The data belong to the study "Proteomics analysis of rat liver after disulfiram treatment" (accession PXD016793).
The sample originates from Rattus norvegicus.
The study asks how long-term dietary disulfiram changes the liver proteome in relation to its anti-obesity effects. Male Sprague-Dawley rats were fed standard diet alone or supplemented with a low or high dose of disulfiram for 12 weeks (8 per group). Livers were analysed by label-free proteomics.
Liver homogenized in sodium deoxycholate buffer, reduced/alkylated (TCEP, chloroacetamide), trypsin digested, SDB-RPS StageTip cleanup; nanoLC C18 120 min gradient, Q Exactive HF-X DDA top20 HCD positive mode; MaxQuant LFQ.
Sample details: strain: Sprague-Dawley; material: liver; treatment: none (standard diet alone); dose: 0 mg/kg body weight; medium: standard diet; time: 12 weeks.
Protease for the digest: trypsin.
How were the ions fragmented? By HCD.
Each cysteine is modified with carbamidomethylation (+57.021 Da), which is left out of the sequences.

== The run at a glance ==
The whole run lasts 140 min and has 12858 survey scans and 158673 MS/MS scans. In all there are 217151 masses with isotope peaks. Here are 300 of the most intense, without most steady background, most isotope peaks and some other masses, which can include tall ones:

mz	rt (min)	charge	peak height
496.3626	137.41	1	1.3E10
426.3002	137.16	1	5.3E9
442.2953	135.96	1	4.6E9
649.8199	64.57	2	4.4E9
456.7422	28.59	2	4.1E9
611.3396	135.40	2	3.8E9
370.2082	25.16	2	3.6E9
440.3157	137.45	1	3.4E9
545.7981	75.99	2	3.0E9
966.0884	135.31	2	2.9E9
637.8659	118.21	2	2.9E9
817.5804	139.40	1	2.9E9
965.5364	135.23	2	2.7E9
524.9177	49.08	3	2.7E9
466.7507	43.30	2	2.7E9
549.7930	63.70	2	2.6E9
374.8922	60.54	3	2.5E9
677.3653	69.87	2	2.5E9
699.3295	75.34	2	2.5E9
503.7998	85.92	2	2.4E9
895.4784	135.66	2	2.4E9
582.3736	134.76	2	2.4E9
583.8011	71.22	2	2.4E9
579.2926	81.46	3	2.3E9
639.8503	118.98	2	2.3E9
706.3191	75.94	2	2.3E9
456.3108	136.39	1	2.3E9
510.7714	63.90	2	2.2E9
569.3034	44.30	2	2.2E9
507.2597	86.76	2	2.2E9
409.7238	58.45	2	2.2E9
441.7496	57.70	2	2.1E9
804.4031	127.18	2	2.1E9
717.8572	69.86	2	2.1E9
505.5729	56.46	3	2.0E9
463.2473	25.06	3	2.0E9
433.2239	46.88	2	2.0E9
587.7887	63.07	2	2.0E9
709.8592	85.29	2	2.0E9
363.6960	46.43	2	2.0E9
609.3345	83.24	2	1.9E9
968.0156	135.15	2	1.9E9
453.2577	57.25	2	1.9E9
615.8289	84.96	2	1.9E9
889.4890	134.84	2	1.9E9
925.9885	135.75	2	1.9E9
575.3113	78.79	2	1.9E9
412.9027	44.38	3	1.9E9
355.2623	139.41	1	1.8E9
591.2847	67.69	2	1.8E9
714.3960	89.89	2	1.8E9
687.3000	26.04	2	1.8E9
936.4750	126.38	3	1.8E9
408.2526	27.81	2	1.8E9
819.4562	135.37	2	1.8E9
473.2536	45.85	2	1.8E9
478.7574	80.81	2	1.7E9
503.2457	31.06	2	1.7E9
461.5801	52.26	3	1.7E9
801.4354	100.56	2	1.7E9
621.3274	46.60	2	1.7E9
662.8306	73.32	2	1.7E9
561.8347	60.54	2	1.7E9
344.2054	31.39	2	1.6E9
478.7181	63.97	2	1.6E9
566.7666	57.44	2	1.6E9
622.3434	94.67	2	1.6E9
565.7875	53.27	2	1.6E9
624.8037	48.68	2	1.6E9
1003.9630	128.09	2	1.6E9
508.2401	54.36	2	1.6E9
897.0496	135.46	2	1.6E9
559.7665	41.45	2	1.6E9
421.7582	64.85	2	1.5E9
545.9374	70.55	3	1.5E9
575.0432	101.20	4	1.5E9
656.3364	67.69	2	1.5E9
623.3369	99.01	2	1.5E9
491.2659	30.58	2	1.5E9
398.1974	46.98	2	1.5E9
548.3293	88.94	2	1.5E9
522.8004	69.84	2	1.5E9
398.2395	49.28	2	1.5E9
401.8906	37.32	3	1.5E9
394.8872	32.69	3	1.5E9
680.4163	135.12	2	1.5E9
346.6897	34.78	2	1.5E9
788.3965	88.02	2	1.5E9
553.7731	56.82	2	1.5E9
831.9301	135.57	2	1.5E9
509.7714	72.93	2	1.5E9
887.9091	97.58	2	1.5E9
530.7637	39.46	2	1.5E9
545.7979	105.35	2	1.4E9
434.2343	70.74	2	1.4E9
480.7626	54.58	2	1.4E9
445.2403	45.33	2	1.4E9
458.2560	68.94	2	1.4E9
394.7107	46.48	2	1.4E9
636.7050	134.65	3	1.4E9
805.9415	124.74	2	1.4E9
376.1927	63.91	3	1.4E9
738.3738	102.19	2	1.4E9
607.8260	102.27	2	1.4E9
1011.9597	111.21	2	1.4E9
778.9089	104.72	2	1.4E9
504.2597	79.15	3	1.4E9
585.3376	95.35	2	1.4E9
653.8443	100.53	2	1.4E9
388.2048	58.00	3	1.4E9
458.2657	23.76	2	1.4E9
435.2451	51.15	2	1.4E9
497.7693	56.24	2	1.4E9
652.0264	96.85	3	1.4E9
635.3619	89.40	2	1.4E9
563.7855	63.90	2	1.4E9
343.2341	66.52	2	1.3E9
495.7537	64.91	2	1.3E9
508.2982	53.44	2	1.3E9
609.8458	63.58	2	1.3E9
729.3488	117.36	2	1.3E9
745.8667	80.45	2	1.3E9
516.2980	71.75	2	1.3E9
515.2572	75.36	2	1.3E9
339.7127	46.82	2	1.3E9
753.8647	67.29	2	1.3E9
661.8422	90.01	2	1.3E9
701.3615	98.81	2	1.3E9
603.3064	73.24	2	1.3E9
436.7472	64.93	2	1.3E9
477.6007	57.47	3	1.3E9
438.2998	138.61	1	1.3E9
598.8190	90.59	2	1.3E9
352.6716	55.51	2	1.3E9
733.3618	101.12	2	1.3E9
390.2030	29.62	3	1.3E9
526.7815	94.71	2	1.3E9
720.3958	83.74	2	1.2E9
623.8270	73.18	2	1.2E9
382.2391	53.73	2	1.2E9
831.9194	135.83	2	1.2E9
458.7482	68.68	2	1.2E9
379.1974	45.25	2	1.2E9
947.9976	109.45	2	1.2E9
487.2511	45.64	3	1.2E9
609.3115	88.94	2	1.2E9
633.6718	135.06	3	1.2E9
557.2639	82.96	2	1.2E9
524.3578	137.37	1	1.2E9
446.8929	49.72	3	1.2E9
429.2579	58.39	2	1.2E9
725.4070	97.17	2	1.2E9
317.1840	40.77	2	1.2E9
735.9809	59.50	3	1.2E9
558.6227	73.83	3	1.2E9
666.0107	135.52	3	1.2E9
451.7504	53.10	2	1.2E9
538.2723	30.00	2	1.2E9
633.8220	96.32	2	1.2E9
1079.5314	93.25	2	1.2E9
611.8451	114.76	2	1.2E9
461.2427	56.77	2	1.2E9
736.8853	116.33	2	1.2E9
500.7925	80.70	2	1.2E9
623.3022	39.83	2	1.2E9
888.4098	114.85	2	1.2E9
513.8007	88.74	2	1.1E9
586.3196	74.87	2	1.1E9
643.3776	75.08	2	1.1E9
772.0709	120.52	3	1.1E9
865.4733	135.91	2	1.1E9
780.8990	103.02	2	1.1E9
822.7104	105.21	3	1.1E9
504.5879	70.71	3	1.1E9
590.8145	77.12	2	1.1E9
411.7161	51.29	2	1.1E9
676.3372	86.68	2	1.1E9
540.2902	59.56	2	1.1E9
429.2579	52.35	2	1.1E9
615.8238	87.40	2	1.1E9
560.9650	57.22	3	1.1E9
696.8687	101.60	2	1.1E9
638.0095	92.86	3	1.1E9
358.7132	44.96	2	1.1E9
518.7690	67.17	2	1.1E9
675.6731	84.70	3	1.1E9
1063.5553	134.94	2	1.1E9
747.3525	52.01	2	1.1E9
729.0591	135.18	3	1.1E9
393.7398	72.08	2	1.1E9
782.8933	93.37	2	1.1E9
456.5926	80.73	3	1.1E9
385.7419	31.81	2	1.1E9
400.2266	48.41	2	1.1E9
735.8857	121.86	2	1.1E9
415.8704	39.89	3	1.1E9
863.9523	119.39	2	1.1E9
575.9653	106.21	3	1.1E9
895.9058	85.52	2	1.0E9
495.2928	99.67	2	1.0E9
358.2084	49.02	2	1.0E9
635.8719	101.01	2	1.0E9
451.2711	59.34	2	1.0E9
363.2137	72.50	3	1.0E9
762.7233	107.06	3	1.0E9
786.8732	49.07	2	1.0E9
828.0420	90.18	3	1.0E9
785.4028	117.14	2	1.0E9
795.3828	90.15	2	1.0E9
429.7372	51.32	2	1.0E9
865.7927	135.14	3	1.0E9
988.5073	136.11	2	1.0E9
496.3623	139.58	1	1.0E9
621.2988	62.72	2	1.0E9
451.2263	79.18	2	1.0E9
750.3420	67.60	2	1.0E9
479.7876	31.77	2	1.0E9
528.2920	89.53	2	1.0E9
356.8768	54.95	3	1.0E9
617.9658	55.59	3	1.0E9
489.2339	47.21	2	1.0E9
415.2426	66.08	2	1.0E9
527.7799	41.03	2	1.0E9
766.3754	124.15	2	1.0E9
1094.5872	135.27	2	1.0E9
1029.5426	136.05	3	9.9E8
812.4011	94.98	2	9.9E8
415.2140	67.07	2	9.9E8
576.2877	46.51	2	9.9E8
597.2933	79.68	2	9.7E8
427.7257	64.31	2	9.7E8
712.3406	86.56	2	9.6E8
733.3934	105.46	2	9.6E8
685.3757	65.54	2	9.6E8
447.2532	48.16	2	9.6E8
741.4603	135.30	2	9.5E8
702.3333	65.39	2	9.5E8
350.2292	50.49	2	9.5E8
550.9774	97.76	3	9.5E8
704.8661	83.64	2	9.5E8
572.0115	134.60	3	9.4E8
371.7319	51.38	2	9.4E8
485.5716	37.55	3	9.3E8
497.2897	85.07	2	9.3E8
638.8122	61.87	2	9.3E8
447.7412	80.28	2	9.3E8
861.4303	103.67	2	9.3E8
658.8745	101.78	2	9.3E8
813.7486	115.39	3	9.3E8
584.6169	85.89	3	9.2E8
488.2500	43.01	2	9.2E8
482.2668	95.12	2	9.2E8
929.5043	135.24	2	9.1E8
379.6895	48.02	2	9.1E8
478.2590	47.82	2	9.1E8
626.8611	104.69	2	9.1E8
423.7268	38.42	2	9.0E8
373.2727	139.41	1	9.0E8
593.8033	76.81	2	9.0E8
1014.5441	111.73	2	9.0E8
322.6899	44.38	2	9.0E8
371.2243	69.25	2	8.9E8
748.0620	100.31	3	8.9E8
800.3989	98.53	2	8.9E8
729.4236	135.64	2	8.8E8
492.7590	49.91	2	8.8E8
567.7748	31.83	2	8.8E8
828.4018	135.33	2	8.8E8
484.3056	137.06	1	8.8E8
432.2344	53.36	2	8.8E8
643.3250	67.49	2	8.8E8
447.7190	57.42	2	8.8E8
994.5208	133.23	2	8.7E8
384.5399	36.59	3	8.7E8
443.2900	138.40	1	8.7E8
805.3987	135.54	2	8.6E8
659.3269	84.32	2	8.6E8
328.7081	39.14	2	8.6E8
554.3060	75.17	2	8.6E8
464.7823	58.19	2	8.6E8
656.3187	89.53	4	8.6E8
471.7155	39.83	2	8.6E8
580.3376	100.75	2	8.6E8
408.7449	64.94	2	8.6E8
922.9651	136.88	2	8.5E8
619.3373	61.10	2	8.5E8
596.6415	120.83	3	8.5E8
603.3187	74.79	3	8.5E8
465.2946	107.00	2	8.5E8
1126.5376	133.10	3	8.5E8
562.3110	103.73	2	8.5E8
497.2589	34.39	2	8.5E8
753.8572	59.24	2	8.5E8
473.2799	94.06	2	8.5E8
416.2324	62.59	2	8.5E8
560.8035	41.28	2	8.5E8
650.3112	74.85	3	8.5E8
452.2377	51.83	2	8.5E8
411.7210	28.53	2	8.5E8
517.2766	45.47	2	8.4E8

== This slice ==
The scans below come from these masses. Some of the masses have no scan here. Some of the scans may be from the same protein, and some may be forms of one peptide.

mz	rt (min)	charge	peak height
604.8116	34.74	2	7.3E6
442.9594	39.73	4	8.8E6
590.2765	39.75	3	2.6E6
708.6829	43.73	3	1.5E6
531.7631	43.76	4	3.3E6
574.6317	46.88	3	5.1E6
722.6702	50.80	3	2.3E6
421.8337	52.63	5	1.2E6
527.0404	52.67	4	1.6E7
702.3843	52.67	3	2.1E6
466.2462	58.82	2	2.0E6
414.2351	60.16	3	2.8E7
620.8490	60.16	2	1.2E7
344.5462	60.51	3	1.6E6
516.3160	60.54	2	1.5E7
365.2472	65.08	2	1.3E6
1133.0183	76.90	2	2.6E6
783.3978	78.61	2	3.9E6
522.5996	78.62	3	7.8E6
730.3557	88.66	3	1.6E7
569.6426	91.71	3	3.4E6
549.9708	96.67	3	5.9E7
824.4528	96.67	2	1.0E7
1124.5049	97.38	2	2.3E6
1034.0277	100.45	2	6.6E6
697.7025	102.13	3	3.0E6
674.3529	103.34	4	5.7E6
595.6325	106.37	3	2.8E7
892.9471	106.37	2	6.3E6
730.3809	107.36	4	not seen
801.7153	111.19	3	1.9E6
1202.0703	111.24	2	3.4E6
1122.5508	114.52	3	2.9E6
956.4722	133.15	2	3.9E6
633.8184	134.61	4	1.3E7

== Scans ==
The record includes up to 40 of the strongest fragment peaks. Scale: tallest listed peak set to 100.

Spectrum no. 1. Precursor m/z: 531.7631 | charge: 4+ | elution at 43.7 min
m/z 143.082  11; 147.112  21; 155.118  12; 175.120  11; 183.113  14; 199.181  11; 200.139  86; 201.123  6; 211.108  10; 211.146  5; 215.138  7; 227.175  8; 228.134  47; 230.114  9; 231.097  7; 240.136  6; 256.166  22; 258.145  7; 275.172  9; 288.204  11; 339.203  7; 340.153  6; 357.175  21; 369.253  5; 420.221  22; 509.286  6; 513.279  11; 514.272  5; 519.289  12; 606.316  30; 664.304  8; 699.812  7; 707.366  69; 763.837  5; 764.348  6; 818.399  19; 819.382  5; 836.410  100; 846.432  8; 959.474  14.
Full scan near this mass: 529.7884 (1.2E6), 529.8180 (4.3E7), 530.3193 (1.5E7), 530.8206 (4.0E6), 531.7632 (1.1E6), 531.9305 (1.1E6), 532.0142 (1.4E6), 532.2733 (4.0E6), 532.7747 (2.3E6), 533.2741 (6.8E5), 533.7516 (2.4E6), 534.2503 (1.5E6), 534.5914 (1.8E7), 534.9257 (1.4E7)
Leading candidate: AALLTQQADSSEDREPHQK (strong, 90%)
Protein: Zinc phosphodiesterase ELAC protein 2 (Elac2, Q8CGS5)
Peak annotations: y1 = 147.112 | y2 = 275.172 | y4 = 509.286 | y11++ = 664.304 | y12++ = 699.812 | y13++ = 763.837 | b2 = 143.082 | b3 = 256.166 | b4 = 369.253 | y2-NH3 = 258.145

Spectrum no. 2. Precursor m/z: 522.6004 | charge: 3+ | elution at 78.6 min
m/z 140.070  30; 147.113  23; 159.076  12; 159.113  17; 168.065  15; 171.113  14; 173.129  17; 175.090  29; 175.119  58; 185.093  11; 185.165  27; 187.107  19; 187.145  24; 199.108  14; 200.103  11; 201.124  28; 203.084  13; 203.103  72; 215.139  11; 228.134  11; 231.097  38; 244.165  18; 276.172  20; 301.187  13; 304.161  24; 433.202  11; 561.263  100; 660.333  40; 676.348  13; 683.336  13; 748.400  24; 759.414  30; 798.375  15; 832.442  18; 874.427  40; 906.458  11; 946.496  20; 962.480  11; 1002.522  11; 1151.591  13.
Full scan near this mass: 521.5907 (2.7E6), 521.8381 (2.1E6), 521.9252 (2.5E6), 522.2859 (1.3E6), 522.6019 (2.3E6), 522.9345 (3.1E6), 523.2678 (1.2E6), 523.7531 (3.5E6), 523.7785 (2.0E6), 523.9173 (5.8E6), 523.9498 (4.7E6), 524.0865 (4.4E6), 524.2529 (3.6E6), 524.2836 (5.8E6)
Leading candidate: TESVFKDVVGAEER (very strong, 99%)
Protein: NADH:ubiquinone oxidoreductase subunit V3 (Ndufv3, G3V644)
Peak annotations: y1 = 175.119 | y2 = 304.161 | y3 = 433.202 | y5 = 561.263 | y6 = 660.333 | y8 = 874.427 | y9 = 1002.522 | b2 = 231.097 | b8 = 906.458 | a2 = 203.103 | int SV-CO = 159.113 | int SV = 187.107 | int VGA = 228.134 | int FK = 276.172

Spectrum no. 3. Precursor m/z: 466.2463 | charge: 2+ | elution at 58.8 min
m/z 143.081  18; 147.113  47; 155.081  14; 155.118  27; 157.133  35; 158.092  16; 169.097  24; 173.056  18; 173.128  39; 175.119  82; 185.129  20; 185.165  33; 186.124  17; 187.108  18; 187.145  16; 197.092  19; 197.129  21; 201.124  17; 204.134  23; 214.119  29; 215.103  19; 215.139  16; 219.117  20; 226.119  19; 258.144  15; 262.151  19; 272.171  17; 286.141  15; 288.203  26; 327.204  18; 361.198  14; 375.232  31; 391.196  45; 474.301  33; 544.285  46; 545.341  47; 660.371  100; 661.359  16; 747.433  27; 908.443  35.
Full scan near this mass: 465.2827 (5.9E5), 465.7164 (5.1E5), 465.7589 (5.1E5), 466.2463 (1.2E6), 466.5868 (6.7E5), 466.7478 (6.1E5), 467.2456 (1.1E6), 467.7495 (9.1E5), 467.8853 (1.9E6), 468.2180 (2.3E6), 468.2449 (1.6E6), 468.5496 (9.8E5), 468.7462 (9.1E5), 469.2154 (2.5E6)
Leading candidate: SPSDKELR (strong, 95%)
Protein: F-actin monooxygenase (Mical3, A0A8I6A4K7)
Peak annotations: y1 = 175.119 | y2 = 288.203 | y4 = 545.341 | y5 = 660.371 | y1-NH3 = 158.092

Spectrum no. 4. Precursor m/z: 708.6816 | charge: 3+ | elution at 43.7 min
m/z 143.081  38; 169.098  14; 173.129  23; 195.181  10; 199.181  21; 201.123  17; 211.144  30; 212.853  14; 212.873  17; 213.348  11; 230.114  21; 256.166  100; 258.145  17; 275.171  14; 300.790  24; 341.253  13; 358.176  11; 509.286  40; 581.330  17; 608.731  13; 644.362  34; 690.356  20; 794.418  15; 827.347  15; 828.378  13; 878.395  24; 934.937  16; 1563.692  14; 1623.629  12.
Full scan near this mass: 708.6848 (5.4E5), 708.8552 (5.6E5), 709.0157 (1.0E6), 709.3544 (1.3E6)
Same neutral mass as scan 1, at another charge and at about the same time. The peaks in common include that scan's b2, b3, y2 and y4.
Leading candidate: AALLTQQADSSEDREPHQK (strong, 90%)
Protein: Zinc phosphodiesterase ELAC protein 2 (Elac2, Q8CGS5)
Peak annotations: y2 = 275.171 | y4 = 509.286 | y6 = 794.418 | y15++ = 878.395 | y16++ = 934.937 | b2 = 143.081 | b3 = 256.166 | y2-NH3 = 258.145 | b6-NH3 = 581.330 | int TQ = 230.114

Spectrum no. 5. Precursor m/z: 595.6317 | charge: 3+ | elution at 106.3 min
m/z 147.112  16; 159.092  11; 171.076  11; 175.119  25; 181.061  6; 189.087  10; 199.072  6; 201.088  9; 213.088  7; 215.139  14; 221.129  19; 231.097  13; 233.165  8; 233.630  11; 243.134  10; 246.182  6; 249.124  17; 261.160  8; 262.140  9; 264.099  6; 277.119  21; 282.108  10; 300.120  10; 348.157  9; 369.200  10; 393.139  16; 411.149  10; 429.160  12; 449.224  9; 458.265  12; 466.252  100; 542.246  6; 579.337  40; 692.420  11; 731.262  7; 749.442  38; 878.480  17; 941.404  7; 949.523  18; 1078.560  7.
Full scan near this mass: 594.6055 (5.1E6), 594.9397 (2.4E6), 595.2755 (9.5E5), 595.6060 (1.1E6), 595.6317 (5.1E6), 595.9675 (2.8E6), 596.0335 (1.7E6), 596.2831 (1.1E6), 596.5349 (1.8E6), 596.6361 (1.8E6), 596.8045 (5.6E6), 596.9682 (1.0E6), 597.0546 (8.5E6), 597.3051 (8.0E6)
Leading candidate: ESTELFEAEGILPGHR (very strong, 99%)
Protein: NADH:ubiquinone oxidoreductase subunit V3 (Ndufv3, G3V644)
Peak annotations: y1 = 175.119 | y3 = 369.200 | y4 = 466.252 | y4++ = 233.630 | y5 = 579.337 | y6 = 692.420 | y7 = 749.442 | y8 = 878.480 | y9 = 949.523 | y10 = 1078.560 | y4-NH3 = 449.224 | b2-H2O = 199.072 | b3-H2O = 300.120 | b4-H2O = 429.160 | b5-H2O = 542.246 | a2 = 189.087 | int EA = 201.088 | int TE-H2O = 213.088 | int EL-CO = 215.139 | int TE = 231.097 | int LF-CO = 233.165 | int EL = 243.134 | int FE-CO = 249.124 | int LF = 261.160 | int FE = 277.119 | int FEA = 348.157

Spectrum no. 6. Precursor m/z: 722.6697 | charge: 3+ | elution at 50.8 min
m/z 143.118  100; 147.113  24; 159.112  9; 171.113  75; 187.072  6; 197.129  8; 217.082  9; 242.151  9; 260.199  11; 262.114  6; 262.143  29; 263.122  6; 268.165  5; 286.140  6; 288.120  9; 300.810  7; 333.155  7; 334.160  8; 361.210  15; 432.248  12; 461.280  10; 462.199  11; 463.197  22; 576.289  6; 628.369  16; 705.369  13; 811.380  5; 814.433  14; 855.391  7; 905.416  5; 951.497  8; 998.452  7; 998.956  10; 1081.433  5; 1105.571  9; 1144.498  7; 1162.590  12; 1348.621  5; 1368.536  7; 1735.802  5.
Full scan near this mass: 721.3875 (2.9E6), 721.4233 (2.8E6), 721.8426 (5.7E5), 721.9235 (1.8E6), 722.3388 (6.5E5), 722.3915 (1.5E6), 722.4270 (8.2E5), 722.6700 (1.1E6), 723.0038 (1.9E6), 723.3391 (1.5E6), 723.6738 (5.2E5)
Leading candidate: AVADTSSEDQGPGHGEPVAVDK (very strong, 99%)
Protein: Zinc fingers and homeoboxes protein 3 (Zhx3, Q80Z36)
Peak annotations: y1 = 147.113 | y2 = 262.143 | y3 = 361.210 | y4 = 432.248 | y6 = 628.369 | y8 = 814.433 | y9 = 951.497 | y11 = 1105.571 | y12 = 1162.590 | y16++ = 811.380 | y18++ = 905.416 | y20++ = 998.452 | b2 = 171.113 | b3 = 242.151 | a2 = 143.118 | int AD = 187.072 | int PV = 197.129 | int DT = 217.082 | int PVA = 268.165 | int VAD = 286.140 | int ADT = 288.120 | y20++ iso1 = 998.956

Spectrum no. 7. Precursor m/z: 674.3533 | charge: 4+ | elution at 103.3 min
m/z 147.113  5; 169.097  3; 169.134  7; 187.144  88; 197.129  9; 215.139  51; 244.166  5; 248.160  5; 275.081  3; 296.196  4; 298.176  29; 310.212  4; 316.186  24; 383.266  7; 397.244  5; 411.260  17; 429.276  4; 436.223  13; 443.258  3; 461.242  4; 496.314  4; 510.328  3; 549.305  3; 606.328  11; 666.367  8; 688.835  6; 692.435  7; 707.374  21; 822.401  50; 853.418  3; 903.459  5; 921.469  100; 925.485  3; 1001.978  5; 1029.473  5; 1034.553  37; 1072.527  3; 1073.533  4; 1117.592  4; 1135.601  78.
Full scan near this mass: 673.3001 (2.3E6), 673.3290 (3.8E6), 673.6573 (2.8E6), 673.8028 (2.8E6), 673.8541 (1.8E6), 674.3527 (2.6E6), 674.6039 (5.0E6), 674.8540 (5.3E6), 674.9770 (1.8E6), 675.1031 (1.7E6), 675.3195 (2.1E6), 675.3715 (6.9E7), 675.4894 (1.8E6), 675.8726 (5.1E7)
Leading candidate: VPVLSPVPAESELPHLHTGTGDSAQR (strong, 90%)
Protein: Acyl-CoA-binding domain-containing protein 4 (Acbd4, Q6DGF9)
Peak annotations: y4 = 461.242 | y10 = 1029.473 | y13++ = 688.835 | y16++ = 853.418 | y19++ = 1001.978 | b2 = 197.129 | b3 = 296.196 | b5 = 496.314 | b7 = 692.435 | b22++ = 1117.592 | a2 = 169.134

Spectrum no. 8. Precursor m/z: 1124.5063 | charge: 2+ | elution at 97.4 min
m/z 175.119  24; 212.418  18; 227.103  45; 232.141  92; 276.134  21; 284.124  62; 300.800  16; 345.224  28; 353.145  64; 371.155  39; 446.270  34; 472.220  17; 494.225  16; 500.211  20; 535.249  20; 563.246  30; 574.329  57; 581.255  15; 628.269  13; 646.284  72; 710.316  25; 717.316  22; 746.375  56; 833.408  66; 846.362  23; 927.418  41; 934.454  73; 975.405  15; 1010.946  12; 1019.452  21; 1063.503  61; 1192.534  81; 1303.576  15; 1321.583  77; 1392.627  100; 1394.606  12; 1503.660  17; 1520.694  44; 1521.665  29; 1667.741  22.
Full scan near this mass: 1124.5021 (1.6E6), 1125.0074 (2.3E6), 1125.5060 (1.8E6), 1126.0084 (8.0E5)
Leading candidate: [Gln->pyro-Glu]-QVPEGSFQAEEETSGDQTLGR (very strong, 99%)
Protein: NADH:ubiquinone oxidoreductase subunit V3 (Ndufv3, G3V644)
Peak annotations: y1 = 175.119 | y2 = 232.141 | y3 = 345.224 | y4 = 446.270 | y5 = 574.329 | y7 = 746.375 | y8 = 833.408 | y9 = 934.454 | y10 = 1063.503 | y11 = 1192.534 | y12 = 1321.583 | y13 = 1392.627 | y14 = 1520.694 | y15 = 1667.741 | y19++ = 1019.452 | b5 = 494.225 | b6 = 581.255 | b9 = 927.418 | y12-H2O = 1303.576 | y14-NH3 = 1503.660 | y19-NH3++ = 1010.946 | b6-H2O = 563.246 | b7-H2O = 710.316 | int PE = 227.103 | int FQ = 276.134 | int PEG = 284.124 | int PEGS = 371.155 | int PEGSFQ = 646.284

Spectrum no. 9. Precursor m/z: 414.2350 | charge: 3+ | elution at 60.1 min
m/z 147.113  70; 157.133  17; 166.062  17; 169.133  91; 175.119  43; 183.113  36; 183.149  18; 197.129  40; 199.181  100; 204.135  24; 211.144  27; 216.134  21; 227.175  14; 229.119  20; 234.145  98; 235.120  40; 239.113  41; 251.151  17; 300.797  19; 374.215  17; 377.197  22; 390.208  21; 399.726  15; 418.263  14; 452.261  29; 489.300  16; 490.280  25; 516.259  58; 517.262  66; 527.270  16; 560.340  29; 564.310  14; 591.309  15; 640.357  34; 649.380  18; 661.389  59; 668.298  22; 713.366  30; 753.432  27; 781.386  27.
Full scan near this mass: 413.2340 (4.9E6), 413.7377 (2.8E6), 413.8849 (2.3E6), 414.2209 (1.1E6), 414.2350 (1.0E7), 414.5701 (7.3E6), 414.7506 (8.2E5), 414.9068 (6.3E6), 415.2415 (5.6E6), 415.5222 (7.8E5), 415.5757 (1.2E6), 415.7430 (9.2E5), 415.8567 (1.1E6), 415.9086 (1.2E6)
Leading candidate: LLDTHTAAALSK (very strong, 99%)
Protein: NADH:ubiquinone oxidoreductase subunit V3 (Ndufv3, G3V644)
Peak annotations: y1 = 147.113 | y2 = 234.145 | y4 = 418.263 | y5 = 489.300 | y6 = 560.340 | y7 = 661.389 | y8++ = 399.726 | y11++ = 564.310 | b2 = 227.175 | y2-H2O = 216.134 | a2 = 199.181

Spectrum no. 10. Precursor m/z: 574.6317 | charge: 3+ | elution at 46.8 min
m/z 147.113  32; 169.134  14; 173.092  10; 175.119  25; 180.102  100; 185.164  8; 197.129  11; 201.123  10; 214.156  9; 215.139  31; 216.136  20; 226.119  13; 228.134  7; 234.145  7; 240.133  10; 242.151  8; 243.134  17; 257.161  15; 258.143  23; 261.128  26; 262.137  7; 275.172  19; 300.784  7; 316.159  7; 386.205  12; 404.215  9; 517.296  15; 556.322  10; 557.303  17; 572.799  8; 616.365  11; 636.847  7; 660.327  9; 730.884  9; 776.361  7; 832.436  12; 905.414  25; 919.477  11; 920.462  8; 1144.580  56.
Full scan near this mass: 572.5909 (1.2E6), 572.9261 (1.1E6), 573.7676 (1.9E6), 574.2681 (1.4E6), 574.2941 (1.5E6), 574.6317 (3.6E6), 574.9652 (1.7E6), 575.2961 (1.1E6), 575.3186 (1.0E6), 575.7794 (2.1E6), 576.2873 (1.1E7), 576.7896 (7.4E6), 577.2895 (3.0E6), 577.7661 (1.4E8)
Leading candidate: LM[Oxidation]TSKPQSSEVLEQK via the M+1 peak (very strong, 99%)
Protein: NADH:ubiquinone oxidoreductase subunit V3 (Ndufv3, G3V644)
Peak annotations: y1 = 147.113 | y2 = 275.172 | y3 = 404.215 | y4 = 517.296 | y5 = 616.365 | y7 = 832.436 | y8 = 919.477 | y10 = 1144.580 | y10++ = 572.799 | y11++ = 636.847 | y13++ = 730.884 | b2 = 261.128 | y2-H2O = 257.161 | y2-NH3 = 258.143 | y3-H2O = 386.205 | b2-CH4SO = 197.129

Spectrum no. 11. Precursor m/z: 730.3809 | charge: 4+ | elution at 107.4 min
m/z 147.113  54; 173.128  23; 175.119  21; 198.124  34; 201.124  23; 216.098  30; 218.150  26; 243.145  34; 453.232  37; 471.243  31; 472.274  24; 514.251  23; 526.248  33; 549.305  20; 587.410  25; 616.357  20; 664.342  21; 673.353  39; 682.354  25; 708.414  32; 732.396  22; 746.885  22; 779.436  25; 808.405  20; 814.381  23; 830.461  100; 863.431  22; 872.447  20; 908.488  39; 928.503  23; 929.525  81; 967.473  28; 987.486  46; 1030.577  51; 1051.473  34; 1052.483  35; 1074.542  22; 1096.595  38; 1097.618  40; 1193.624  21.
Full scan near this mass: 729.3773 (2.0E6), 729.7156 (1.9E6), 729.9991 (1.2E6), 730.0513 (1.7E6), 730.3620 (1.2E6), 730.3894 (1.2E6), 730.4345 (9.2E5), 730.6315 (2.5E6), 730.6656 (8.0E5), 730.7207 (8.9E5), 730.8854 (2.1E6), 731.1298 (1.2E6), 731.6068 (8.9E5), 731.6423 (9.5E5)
Leading candidate: not identified

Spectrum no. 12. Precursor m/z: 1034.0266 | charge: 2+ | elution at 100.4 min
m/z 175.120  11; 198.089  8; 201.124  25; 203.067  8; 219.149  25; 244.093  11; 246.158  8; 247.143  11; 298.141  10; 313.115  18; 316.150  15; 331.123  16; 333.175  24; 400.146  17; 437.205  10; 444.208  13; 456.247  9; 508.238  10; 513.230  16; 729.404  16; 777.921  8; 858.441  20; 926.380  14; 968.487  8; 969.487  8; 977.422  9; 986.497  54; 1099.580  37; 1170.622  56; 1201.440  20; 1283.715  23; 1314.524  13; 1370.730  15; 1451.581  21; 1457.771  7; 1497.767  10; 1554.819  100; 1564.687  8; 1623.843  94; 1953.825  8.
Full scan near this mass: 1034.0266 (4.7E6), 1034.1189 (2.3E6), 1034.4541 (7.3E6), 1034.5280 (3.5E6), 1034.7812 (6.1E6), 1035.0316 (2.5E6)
Leading candidate: MYTGGVSSLAEQIANQLQR via the M+1 peak (strong, 90%)
Protein: F-actin monooxygenase (Mical3, A0A8I6A4K7)
Peak annotations: y1 = 175.120 | y6 = 729.404 | y9 = 1099.580 | y10 = 1170.622 | y11 = 1283.715 | y12 = 1370.730 | y13 = 1457.771

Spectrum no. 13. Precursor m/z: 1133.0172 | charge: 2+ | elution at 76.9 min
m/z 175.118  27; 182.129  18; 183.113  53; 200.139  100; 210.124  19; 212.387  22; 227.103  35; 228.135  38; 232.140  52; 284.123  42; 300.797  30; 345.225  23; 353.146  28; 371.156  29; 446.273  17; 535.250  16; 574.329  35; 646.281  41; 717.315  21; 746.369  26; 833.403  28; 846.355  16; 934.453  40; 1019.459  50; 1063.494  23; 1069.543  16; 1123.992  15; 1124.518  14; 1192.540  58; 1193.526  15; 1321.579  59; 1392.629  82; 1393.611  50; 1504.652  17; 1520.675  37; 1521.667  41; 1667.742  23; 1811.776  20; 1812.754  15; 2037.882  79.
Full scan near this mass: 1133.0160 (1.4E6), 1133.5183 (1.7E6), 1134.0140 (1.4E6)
Against scan 8, this peptide measures about 17.02 Da heavier. The peaks in common include that scan's y9, y10, y11, y12, y13, y14, y15 and y19++.
Leading candidate: QVPEGSFQAEEETSGDQTLGR (very strong, 99%)
Protein: NADH:ubiquinone oxidoreductase subunit V3 (Ndufv3, G3V644)
Peak annotations: y1 = 175.118 | y2 = 232.140 | y3 = 345.225 | y4 = 446.273 | y5 = 574.329 | y7 = 746.369 | y8 = 833.403 | y9 = 934.453 | y10 = 1063.494 | y11 = 1192.540 | y12 = 1321.579 | y13 = 1392.629 | y14 = 1520.675 | y15 = 1667.742 | y17 = 1811.776 | y19 = 2037.882 | y19++ = 1019.459 | b2 = 228.135 | b2-H2O = 210.124 | a2 = 200.139 | prec-H2O++ = 1123.992 | prec-NH3++ = 1124.518 | int PE = 227.103 | int PEG = 284.123 | int PEGS = 371.156 | int PEGSFQ = 646.281 | y14 iso1 = 1521.667

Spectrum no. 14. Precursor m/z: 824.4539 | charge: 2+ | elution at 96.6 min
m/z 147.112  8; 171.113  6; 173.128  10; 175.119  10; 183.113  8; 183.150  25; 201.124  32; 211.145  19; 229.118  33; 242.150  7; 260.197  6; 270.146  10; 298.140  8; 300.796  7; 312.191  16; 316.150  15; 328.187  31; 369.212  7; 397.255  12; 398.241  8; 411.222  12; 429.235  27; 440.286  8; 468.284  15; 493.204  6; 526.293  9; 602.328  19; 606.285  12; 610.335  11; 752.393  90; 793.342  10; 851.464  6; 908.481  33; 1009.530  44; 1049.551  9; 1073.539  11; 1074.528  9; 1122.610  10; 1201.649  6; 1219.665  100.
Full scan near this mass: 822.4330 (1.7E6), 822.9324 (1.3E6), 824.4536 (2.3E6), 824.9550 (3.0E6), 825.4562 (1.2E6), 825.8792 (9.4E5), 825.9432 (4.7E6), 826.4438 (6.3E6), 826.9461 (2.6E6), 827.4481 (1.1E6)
Leading candidate: LDVTPLTGVPEEHIK (very strong, 99%)
Protein: NADH dehydrogenase [ubiquinone] iron-sulfur protein 4, mitochondrial (Ndufs4, Q5XIF3)
Peak annotations: y1 = 147.112 | y2 = 260.197 | y3 = 397.255 | y6 = 752.393 | y7 = 851.464 | y8 = 908.481 | y9 = 1009.530 | y11 = 1219.665 | y11++ = 610.335 | b2 = 229.118 | b3 = 328.187 | b4 = 429.235 | b5 = 526.293 | b11 = 1122.610 | y11-H2O = 1201.649 | b4-H2O = 411.222 | a2 = 201.124 | int PL-CO = 183.150 | int PL = 211.145 | int DVT-H2O = 298.140 | int TPL = 312.191 | int DVT = 316.150 | int PLTG = 369.212 | int PLTGV = 468.284 | int PEEH = 493.204 | int PEEHI = 606.285

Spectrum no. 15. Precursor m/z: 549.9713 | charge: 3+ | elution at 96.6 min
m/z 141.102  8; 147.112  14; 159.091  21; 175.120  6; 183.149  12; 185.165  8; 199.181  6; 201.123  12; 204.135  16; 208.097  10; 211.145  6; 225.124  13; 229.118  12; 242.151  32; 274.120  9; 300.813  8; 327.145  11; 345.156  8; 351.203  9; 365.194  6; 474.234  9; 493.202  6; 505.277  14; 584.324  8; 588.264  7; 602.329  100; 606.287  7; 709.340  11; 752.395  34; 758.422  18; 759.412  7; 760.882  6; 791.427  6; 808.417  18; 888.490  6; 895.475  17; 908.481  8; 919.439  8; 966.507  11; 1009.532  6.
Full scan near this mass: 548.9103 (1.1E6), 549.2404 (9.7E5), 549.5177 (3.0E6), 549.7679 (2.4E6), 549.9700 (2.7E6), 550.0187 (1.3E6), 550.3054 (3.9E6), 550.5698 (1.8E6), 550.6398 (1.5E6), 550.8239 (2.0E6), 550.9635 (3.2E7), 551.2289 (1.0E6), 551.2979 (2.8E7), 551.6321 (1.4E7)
The same neutral mass as scan 14, at another charge and at about the same time. Recurring here: that scan's b2, y1, y6, y8 and y9.
Leading candidate: LDVTPLTGVPEEHIK (strong, 90%)
Protein: NADH dehydrogenase [ubiquinone] iron-sulfur protein 4, mitochondrial (Ndufs4, Q5XIF3)
Peak annotations: y1 = 147.112 | y6 = 752.395 | y8 = 908.481 | y9 = 1009.532 | b2 = 229.118 | a2 = 201.123
Probable second peptide in the scan: LQASWVAHGVPPGFGK, 3+, precursor 550.96. Ions: y2 = 204.135 | b2 = 242.151 | y3 = 351.203 | y5 = 505.277 | y6 = 602.329 | y8 = 758.422 | y9 = 895.475

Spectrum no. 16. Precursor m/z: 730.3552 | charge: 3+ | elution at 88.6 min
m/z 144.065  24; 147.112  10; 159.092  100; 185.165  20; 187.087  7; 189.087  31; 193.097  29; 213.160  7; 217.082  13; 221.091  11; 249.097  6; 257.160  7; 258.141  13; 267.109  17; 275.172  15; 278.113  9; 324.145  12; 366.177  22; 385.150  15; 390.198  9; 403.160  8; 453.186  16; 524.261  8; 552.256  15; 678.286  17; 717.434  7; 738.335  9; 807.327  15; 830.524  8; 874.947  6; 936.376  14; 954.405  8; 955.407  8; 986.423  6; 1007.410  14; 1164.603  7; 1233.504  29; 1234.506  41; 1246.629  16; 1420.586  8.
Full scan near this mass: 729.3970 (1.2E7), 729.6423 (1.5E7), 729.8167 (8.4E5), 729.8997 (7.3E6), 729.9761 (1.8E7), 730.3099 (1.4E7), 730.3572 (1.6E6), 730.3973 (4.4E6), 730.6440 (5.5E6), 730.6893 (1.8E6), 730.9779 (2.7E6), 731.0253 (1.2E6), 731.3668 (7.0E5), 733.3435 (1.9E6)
Leading candidate: GYGYGQGAGTLSMDKGESLGIK (weak, 60%)
Protein: Cysteine and glycine-rich protein 1 (Csrp1, P47875), if the peptide is right
Peak annotations: y1 = 147.112 | y11 = 1164.603 | y18++ = 874.947 | b2 = 221.091 | b3 = 278.113 | a2 = 193.097

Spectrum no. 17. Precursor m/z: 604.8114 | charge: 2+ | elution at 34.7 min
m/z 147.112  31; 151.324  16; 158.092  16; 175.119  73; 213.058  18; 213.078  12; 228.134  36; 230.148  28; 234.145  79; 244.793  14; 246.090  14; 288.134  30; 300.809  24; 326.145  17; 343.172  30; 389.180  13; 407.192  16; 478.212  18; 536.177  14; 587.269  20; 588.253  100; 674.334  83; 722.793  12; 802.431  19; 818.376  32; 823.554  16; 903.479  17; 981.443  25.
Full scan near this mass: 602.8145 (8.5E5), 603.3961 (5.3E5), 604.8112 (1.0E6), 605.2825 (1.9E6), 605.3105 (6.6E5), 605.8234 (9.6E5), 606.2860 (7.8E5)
Leading candidate: GTFTKPVEDSK (very strong, 99%)
Protein: NADH:ubiquinone oxidoreductase subunit V3 (Ndufv3, G3V644)
Peak annotations: y1 = 147.112 | y2 = 234.145 | y4 = 478.212 | y6 = 674.334 | y7 = 802.431 | y8 = 903.479 | b4 = 407.192 | b3-H2O = 288.134 | b4-H2O = 389.180

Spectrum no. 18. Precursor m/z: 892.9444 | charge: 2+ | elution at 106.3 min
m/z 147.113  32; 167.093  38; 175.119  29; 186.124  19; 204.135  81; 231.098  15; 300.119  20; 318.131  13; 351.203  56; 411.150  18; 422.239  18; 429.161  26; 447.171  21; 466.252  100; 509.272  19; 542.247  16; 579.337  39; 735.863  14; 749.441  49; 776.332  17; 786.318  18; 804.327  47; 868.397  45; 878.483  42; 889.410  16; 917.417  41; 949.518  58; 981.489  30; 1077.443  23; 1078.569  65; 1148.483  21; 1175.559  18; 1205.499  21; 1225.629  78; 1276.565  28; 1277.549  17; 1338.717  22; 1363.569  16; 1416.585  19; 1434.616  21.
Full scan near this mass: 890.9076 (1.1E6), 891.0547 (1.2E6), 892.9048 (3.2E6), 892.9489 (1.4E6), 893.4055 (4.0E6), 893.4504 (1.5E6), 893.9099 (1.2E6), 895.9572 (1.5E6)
The same neutral mass as scan 5, at another charge and at about the same time. Shared peaks include scan 5's y1, y4, y5, y7, y8, y9 and y10.
Leading candidate: ESTELFEAEGILPGHR (very strong, 99%)
Protein: NADH:ubiquinone oxidoreductase subunit V3 (Ndufv3, G3V644)
Peak annotations: y1 = 175.119 | y4 = 466.252 | y5 = 579.337 | y7 = 749.441 | y8 = 878.483 | y9 = 949.518 | y10 = 1078.569 | y11 = 1225.629 | y12 = 1338.717 | b3 = 318.131 | b4 = 447.171 | b3-H2O = 300.119 | b4-H2O = 429.161 | b5-H2O = 542.247 | int TE = 231.098

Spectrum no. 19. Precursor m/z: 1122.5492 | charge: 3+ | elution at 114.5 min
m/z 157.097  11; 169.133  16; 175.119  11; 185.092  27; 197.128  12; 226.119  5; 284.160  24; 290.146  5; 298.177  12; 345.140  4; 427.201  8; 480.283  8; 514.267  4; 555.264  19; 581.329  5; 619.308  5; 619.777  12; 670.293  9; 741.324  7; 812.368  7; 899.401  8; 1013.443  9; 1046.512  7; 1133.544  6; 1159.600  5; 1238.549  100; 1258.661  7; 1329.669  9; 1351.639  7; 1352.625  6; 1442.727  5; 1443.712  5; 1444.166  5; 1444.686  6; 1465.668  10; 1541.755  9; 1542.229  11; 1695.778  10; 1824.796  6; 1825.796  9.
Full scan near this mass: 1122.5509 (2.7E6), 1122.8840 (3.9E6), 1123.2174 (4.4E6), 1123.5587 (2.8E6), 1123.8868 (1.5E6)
Leading candidate: SPVPVTSFSSSGPVLVETENLPQNSAADQHDR (very strong, 99%)
Protein: Band 4.1-like protein 5 (Epb41l5, Q5FVG2)
Peak annotations: y1 = 175.119 | y2 = 290.146 | y3 = 427.201 | y4 = 555.264 | y5 = 670.293 | y6 = 741.324 | y7 = 812.368 | y8 = 899.401 | y9 = 1013.443 | y11 = 1238.549 | y11++ = 619.777 | y12 = 1351.639 | y13 = 1465.668 | y15 = 1695.778 | y16 = 1824.796 | y29++ = 1541.755 | b2 = 185.092 | b3 = 284.160 | b5 = 480.283 | b6 = 581.329 | b12 = 1133.544 | b14 = 1329.669 | b15 = 1442.727 | a2 = 157.097 | int PV-CO = 169.133 | int PV = 197.128 | int PQ = 226.119 | int PVT = 298.177 | int TEN = 345.140 | int PVTSFS = 619.308 | y16 iso1 = 1825.796

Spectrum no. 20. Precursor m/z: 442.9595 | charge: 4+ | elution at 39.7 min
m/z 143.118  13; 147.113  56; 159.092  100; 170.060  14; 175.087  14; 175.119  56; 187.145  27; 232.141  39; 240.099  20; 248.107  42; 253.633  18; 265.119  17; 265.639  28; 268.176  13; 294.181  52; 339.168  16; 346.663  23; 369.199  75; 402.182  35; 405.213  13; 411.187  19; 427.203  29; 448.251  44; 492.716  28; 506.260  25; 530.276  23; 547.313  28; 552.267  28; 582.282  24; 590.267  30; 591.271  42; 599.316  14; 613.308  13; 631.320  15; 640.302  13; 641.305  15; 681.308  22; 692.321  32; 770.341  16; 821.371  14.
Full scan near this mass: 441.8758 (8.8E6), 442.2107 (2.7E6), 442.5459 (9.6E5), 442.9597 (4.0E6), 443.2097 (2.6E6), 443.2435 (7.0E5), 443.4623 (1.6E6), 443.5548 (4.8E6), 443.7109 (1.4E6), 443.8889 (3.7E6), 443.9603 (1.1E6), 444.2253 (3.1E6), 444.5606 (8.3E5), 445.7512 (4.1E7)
Leading candidate: KIDQNWYEGEHHGR (very strong, 99%)
Protein: Sorbin and SH3 domain-containing protein 2 (Sorbs2, O35413)
Peak annotations: y1 = 175.119 | y2 = 232.141 | y3 = 369.199 | y4 = 506.260 | y4++ = 253.633 | y6 = 692.321 | y6++ = 346.663 | y7 = 821.371 | y7++ = 411.187 | y8++ = 492.716 | b5 = 599.316 | y7-H2O++ = 402.182 | imm(W) = 159.092

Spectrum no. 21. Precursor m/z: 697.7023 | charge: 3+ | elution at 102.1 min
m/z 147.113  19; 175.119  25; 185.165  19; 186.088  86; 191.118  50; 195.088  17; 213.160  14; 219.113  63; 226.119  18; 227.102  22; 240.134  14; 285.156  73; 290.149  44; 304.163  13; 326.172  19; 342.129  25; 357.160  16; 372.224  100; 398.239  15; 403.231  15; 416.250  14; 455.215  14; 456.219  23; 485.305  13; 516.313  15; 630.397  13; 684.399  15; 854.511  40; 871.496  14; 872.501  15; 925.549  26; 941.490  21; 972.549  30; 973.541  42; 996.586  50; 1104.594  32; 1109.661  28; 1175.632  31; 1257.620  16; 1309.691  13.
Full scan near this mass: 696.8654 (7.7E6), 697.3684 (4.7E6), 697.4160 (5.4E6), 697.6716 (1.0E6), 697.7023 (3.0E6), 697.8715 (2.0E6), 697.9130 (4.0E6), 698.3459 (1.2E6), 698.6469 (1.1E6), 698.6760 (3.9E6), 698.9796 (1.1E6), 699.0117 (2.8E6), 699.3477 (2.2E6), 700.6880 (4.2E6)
Leading candidate: VPEVPCVPTATSLVSHPATK via the M+1 peak (weak, 45%); else LVESGETPKATKGNYIEVR (very weak, 10%)
More than one sequence is compatible with the scan.
Protein: Zinc fingers and homeoboxes protein 3 (Zhx3, Q80Z36), if the peptide is right
Peak annotations (first sequence): y1 = 147.113 | y4 = 416.250 | y13 = 1309.691 | b3 = 326.172 | y4-H2O = 398.239

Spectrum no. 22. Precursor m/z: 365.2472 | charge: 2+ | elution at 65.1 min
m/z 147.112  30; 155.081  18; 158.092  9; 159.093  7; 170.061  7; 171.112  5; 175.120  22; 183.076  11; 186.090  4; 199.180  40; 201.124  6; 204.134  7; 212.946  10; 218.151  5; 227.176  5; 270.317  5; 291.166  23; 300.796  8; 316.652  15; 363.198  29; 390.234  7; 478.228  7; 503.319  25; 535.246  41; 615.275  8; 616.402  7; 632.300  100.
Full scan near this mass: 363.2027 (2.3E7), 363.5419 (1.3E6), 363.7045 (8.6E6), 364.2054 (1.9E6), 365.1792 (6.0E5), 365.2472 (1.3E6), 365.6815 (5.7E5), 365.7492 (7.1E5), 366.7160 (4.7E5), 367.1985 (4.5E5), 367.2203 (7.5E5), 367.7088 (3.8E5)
Leading candidate: ILVLSGK (weak, 45%); else LILVSGK (very weak, 35%)
More than one sequence is compatible with the scan.
Peak annotations (first sequence): y1 = 147.112 | y2 = 204.134 | y3 = 291.166 | y5 = 503.319 | y6 = 616.402 | b2 = 227.176 | a2 = 199.180

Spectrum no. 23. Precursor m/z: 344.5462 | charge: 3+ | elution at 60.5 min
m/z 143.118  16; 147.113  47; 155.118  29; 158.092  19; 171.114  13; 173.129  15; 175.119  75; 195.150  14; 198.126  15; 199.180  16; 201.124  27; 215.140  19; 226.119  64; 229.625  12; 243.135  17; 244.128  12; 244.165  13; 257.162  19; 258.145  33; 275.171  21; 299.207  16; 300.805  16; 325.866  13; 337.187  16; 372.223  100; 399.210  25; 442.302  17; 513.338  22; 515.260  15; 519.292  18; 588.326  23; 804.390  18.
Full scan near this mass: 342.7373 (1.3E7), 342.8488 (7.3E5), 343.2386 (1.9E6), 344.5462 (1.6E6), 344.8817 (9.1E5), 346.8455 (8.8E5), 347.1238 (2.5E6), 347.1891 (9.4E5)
Leading candidate: KTLVAFPQK (very strong, 99%)
Protein: NADH:ubiquinone oxidoreductase subunit V3 (Ndufv3, G3V644)
Peak annotations: y1 = 147.113 | y2 = 275.171 | y3 = 372.223 | y4 = 519.292 | b4 = 442.302 | b5 = 513.338 | y2-H2O = 257.162 | y2-NH3 = 258.145

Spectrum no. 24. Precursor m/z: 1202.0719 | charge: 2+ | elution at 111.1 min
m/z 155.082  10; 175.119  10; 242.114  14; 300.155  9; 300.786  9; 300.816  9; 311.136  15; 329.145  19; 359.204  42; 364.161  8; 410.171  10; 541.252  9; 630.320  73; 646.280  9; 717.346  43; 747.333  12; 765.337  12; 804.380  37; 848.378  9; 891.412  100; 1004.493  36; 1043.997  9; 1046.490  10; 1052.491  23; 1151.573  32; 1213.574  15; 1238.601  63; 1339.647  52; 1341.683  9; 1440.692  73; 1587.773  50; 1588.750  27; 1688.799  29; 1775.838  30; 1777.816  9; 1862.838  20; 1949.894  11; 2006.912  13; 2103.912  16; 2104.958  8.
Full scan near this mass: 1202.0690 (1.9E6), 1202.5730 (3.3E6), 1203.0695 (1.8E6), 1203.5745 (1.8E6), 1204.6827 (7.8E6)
Leading candidate: ADLPGSSSTFTTSFISSSPSSPSR (very strong, 99%)
Protein: Sorbin and SH3 domain-containing protein 2 (Sorbs2, O35413)
Peak annotations: y1 = 175.119 | y3 = 359.204 | y6 = 630.320 | y7 = 717.346 | y8 = 804.380 | y9 = 891.412 | y10 = 1004.493 | y11 = 1151.573 | y12 = 1238.601 | y13 = 1339.647 | y14 = 1440.692 | y15 = 1587.773 | y16 = 1688.799 | y17 = 1775.838 | y19 = 1949.894 | y20 = 2006.912 | y21++ = 1052.491 | b3 = 300.155 | b6 = 541.252 | y21-NH3++ = 1043.997 | b11-H2O = 1046.490 | int PG = 155.082 | int PGS = 242.114 | int PGSS = 329.145

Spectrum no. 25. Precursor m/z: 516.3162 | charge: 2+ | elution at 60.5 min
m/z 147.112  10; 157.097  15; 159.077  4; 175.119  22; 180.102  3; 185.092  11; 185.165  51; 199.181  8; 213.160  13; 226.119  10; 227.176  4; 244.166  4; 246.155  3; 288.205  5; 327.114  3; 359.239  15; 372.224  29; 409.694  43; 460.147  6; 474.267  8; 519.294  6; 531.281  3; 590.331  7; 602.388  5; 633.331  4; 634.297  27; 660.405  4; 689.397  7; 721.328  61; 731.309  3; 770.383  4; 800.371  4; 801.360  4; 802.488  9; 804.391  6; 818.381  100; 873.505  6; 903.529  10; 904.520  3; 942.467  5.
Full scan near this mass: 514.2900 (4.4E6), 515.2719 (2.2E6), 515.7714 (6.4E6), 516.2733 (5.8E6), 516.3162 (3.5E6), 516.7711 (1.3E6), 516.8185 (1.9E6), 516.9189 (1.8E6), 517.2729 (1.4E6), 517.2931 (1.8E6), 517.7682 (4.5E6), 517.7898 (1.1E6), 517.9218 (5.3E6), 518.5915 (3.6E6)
The same neutral mass as scan 23, in a different charge state and at about the same time. Recurring here: that scan's y1, y3 and y4.
Leading candidate: KTLVAFPQK (strong, 90%)
Protein: NADH:ubiquinone oxidoreductase subunit V3 (Ndufv3, G3V644)
Peak annotations: y1 = 147.112 | y3 = 372.224 | y4 = 519.294 | y5 = 590.331 | y6 = 689.397 | y7 = 802.488 | y8 = 903.529 | b6 = 660.405

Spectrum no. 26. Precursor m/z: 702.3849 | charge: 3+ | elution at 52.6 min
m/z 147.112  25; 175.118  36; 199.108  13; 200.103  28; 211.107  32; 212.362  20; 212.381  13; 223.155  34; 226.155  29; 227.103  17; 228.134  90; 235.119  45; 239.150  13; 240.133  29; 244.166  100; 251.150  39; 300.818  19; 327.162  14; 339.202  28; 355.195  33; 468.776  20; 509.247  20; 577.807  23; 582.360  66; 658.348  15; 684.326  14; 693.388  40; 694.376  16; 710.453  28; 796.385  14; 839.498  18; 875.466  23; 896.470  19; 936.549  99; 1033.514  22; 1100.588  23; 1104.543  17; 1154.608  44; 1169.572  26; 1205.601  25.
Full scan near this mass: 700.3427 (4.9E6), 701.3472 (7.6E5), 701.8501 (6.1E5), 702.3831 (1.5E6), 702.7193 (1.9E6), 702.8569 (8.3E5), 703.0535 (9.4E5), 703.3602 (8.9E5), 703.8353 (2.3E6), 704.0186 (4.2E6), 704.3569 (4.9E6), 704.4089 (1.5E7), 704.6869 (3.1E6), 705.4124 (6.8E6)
Leading candidate: VQKPHTDVTYPEKPLQPK (strong, 90%)
Protein: NADH:ubiquinone oxidoreductase subunit V3 (Ndufv3, G3V644)
Peak annotations: y1 = 147.112 | y2 = 244.166 | y5 = 582.360 | y6 = 710.453 | y7 = 839.498 | y8 = 936.549 | y8++ = 468.776 | y15++ = 875.466 | b2 = 228.134 | y2-H2O = 226.155 | y3-NH3 = 355.195 | b2-NH3 = 211.107 | b3-NH3 = 339.202 | int PE-CO = 199.108 | int PE = 227.103 | int PH = 235.119 | int PEKPLQ = 693.388

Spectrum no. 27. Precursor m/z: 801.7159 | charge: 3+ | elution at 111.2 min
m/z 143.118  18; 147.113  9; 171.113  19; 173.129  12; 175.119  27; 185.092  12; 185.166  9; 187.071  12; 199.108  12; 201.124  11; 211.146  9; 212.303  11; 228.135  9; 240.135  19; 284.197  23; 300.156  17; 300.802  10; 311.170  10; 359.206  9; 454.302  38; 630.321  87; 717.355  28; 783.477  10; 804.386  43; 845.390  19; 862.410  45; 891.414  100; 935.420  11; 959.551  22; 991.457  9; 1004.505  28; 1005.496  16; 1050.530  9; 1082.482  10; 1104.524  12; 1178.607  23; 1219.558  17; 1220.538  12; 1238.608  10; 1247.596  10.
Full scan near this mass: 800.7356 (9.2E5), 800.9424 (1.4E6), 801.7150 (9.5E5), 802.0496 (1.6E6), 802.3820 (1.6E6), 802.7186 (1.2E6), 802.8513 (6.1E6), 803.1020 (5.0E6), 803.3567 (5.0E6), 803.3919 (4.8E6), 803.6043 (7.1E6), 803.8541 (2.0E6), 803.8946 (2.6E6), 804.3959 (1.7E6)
The same neutral mass as scan 24, in a different charge state and at about the same time. The peaks in common include that scan's y1, y3, y6, y7, y8, y9, y10 and y12.
Leading candidate: ADLPGSSSTFTTSFISSSPSSPSR (strong, 90%)
Protein: Sorbin and SH3 domain-containing protein 2 (Sorbs2, O35413)
Peak annotations: y1 = 175.119 | y3 = 359.206 | y6 = 630.321 | y7 = 717.355 | y8 = 804.386 | y9 = 891.414 | y10 = 1004.505 | y12 = 1238.608 | b2 = 187.071 | b3 = 300.156 | int IS-CO = 173.129 | int SP = 185.092 | int IS = 201.124 | int LP = 211.146
Probable second peptide in the scan: AVLVDLEPGTMDSVR, 2+, precursor 801.41. Ions: b2 = 171.113 | b3 = 284.197 | y8 = 862.410 | y9 = 991.457 | y11 = 1219.558

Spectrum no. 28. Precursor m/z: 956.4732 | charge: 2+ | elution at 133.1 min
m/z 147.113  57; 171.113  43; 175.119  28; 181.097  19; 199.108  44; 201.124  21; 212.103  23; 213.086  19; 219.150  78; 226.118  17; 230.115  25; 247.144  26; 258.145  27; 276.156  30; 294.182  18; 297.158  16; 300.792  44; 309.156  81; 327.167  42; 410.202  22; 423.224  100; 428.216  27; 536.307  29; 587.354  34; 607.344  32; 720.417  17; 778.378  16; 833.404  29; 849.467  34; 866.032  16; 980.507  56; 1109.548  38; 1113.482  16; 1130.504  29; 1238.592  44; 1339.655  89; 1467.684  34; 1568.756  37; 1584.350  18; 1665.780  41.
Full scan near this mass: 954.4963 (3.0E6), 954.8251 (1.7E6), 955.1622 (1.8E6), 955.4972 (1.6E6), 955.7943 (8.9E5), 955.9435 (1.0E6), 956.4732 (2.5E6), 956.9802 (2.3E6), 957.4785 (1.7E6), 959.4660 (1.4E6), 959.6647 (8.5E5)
Leading candidate: FVPTQTEEMELAIFEK (very strong, 99%)
Protein: Band 4.1-like protein 5 (Epb41l5, Q5FVG2)
Peak annotations: y1 = 147.113 | y2 = 276.156 | y3 = 423.224 | y4 = 536.307 | y5 = 607.344 | y6 = 720.417 | y7 = 849.467 | y8 = 980.507 | y9 = 1109.548 | y10 = 1238.592 | y11 = 1339.655 | y12 = 1467.684 | y13 = 1568.756 | y14 = 1665.780 | y14++ = 833.404 | b2 = 247.144 | y2-H2O = 258.145 | a2 = 219.150 | int PT-CO = 171.113 | int PT-H2O = 181.097 | int PT = 199.108 | int TQ-H2O = 212.103 | int TQ = 230.115 | int PTQ-H2O = 309.156 | int PTQ = 327.167 | int PTQT = 428.216

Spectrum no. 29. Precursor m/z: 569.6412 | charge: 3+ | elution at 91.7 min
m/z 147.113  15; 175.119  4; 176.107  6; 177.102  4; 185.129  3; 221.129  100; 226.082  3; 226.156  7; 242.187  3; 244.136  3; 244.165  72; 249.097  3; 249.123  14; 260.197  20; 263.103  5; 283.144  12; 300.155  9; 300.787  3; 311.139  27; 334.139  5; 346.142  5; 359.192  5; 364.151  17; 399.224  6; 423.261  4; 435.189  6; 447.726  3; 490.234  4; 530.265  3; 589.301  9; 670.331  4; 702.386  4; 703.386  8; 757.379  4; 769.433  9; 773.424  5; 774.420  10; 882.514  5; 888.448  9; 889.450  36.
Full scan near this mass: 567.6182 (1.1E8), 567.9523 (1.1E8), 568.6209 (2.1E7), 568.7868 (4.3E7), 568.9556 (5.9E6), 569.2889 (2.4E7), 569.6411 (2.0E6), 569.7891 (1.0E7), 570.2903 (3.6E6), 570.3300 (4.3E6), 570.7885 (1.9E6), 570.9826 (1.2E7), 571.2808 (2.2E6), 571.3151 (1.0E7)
Leading candidate: unknown
Seems to contain ions of: TFDAIVMDPK, 2+, precursor 568.79. Ions: y1 = 147.113 | y2 = 244.165 | b2 = 249.123 | y3 = 359.192 | b3 = 364.151 | b4 = 435.189 | y4 = 490.234 | y5 = 589.301 | y6 = 702.386 | y7 = 773.424 | y8 = 888.448

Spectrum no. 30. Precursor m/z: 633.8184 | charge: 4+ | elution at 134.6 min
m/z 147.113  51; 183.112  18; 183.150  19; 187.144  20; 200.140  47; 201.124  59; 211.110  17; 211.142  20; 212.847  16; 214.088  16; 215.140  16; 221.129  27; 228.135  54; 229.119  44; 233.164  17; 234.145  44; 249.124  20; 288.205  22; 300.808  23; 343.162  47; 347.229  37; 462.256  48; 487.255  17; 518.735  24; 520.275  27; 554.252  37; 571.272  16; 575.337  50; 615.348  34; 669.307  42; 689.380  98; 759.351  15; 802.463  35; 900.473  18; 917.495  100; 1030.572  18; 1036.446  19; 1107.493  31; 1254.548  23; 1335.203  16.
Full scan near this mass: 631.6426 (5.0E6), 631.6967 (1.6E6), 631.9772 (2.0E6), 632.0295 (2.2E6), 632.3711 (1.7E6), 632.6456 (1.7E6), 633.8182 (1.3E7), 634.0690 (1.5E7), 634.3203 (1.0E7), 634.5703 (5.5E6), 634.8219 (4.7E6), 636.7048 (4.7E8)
Leading candidate: NLQHHEYNAFTFLDLNLDLSK (very strong, 99%)
Protein: NADH:ubiquinone oxidoreductase subunit V3 (Ndufv3, G3V644)
Peak annotations: y1 = 147.113 | y2 = 234.145 | y3 = 347.229 | y4 = 462.256 | y5 = 575.337 | y6 = 689.380 | y7 = 802.463 | y8 = 917.495 | y9 = 1030.572 | b2 = 228.135 | b6 = 759.351 | b8 = 1036.446 | b8++ = 518.735 | b9 = 1107.493 | b9++ = 554.252 | b10 = 1254.548 | y8-NH3 = 900.473 | b2-NH3 = 211.110 | b11-H2O++ = 669.307 | a2 = 200.140 | int LS-H2O = 183.112 | int LS = 201.124 | int FT-CO = 221.129 | int LD = 229.119 | int FT = 249.124 | int DLN = 343.162

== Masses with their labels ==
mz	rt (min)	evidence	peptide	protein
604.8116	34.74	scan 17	GTFTKPVEDSK	Ndufv3
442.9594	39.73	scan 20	KIDQNWYEGEHHGR	Sorbs2
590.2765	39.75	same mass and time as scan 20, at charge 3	KIDQNWYEGEHHGR	Sorbs2
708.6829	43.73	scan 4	AALLTQQADSSEDREPHQK	Elac2
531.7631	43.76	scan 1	AALLTQQADSSEDREPHQK	Elac2
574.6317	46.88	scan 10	LM[Oxidation]TSKPQSSEVLEQK via the M+1 peak	Ndufv3
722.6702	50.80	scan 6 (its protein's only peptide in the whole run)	AVADTSSEDQGPGHGEPVAVDK	Zhx3 (rests on one peptide)
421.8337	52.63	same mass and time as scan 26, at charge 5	VQKPHTDVTYPEKPLQPK	Ndufv3
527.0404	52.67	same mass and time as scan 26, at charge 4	VQKPHTDVTYPEKPLQPK	Ndufv3
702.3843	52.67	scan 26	VQKPHTDVTYPEKPLQPK	Ndufv3
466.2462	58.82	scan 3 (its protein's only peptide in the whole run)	SPSDKELR	Mical3 (rests on one peptide)
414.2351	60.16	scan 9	LLDTHTAAALSK	Ndufv3
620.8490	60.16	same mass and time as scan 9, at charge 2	LLDTHTAAALSK	Ndufv3
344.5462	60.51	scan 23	KTLVAFPQK	Ndufv3
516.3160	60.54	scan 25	KTLVAFPQK	Ndufv3
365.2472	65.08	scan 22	ILVLSGK (only a guess)	-
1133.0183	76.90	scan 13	QVPEGSFQAEEETSGDQTLGR	Ndufv3
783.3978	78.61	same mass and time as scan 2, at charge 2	TESVFKDVVGAEER	Ndufv3
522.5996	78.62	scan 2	TESVFKDVVGAEER	Ndufv3
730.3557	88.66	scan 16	GYGYGQGAGTLSMDKGESLGIK (uncertain)	Csrp1, if the peptide is right
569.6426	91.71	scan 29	unlabelled	-
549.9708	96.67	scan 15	LDVTPLTGVPEEHIK	Ndufs4
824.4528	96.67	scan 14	LDVTPLTGVPEEHIK	Ndufs4
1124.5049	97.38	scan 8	[Gln->pyro-Glu]-QVPEGSFQAEEETSGDQTLGR	Ndufv3
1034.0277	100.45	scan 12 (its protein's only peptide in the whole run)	MYTGGVSSLAEQIANQLQR via the M+1 peak	Mical3 (rests on one peptide)
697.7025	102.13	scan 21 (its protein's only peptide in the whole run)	VPEVPCVPTATSLVSHPATK via the M+1 peak (only a guess)	Zhx3, if the peptide is right (rests on one peptide)
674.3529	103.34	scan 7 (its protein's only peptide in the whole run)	VPVLSPVPAESELPHLHTGTGDSAQR	Acbd4 (rests on one peptide)
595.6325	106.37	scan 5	ESTELFEAEGILPGHR	Ndufv3
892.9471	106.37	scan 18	ESTELFEAEGILPGHR	Ndufv3
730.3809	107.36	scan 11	unlabelled	-
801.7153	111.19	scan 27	ADLPGSSSTFTTSFISSSPSSPSR	Sorbs2
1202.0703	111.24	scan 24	ADLPGSSSTFTTSFISSSPSSPSR	Sorbs2
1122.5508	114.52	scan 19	SPVPVTSFSSSGPVLVETENLPQNSAADQHDR	Epb41l5
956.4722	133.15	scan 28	FVPTQTEEMELAIFEK	Epb41l5
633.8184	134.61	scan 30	NLQHHEYNAFTFLDLNLDLSK	Ndufv3

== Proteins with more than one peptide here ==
- Scans 2, 5, 8, 9, 10, 13, 17, 18, 23, 25, 26 and 30: 9 peptides of NADH:ubiquinone oxidoreductase subunit V3 (Ndufv3, G3V644). These scans cover residues 52-65, 68-79, 108-116, 201-218, 221-231, 237-251, 269-284, 339-359 and 423-443 of its 458 residues.
- Scans 3 and 12: 2 peptides of F-actin monooxygenase (Mical3, A0A8I6A4K7). These scans cover residues 868-886 and 1610-1617 of its 2200 residues.
- Scans 19 and 28: 2 peptides of Band 4.1-like protein 5 (Epb41l5, Q5FVG2). These scans cover residues 189-204 and 412-443 of its 731 residues.
- Scans 20, 24 and 27: 2 peptides of Sorbin and SH3 domain-containing protein 2 (Sorbs2, O35413). These scans cover residues 377-400 and 991-1004 of its 1196 residues.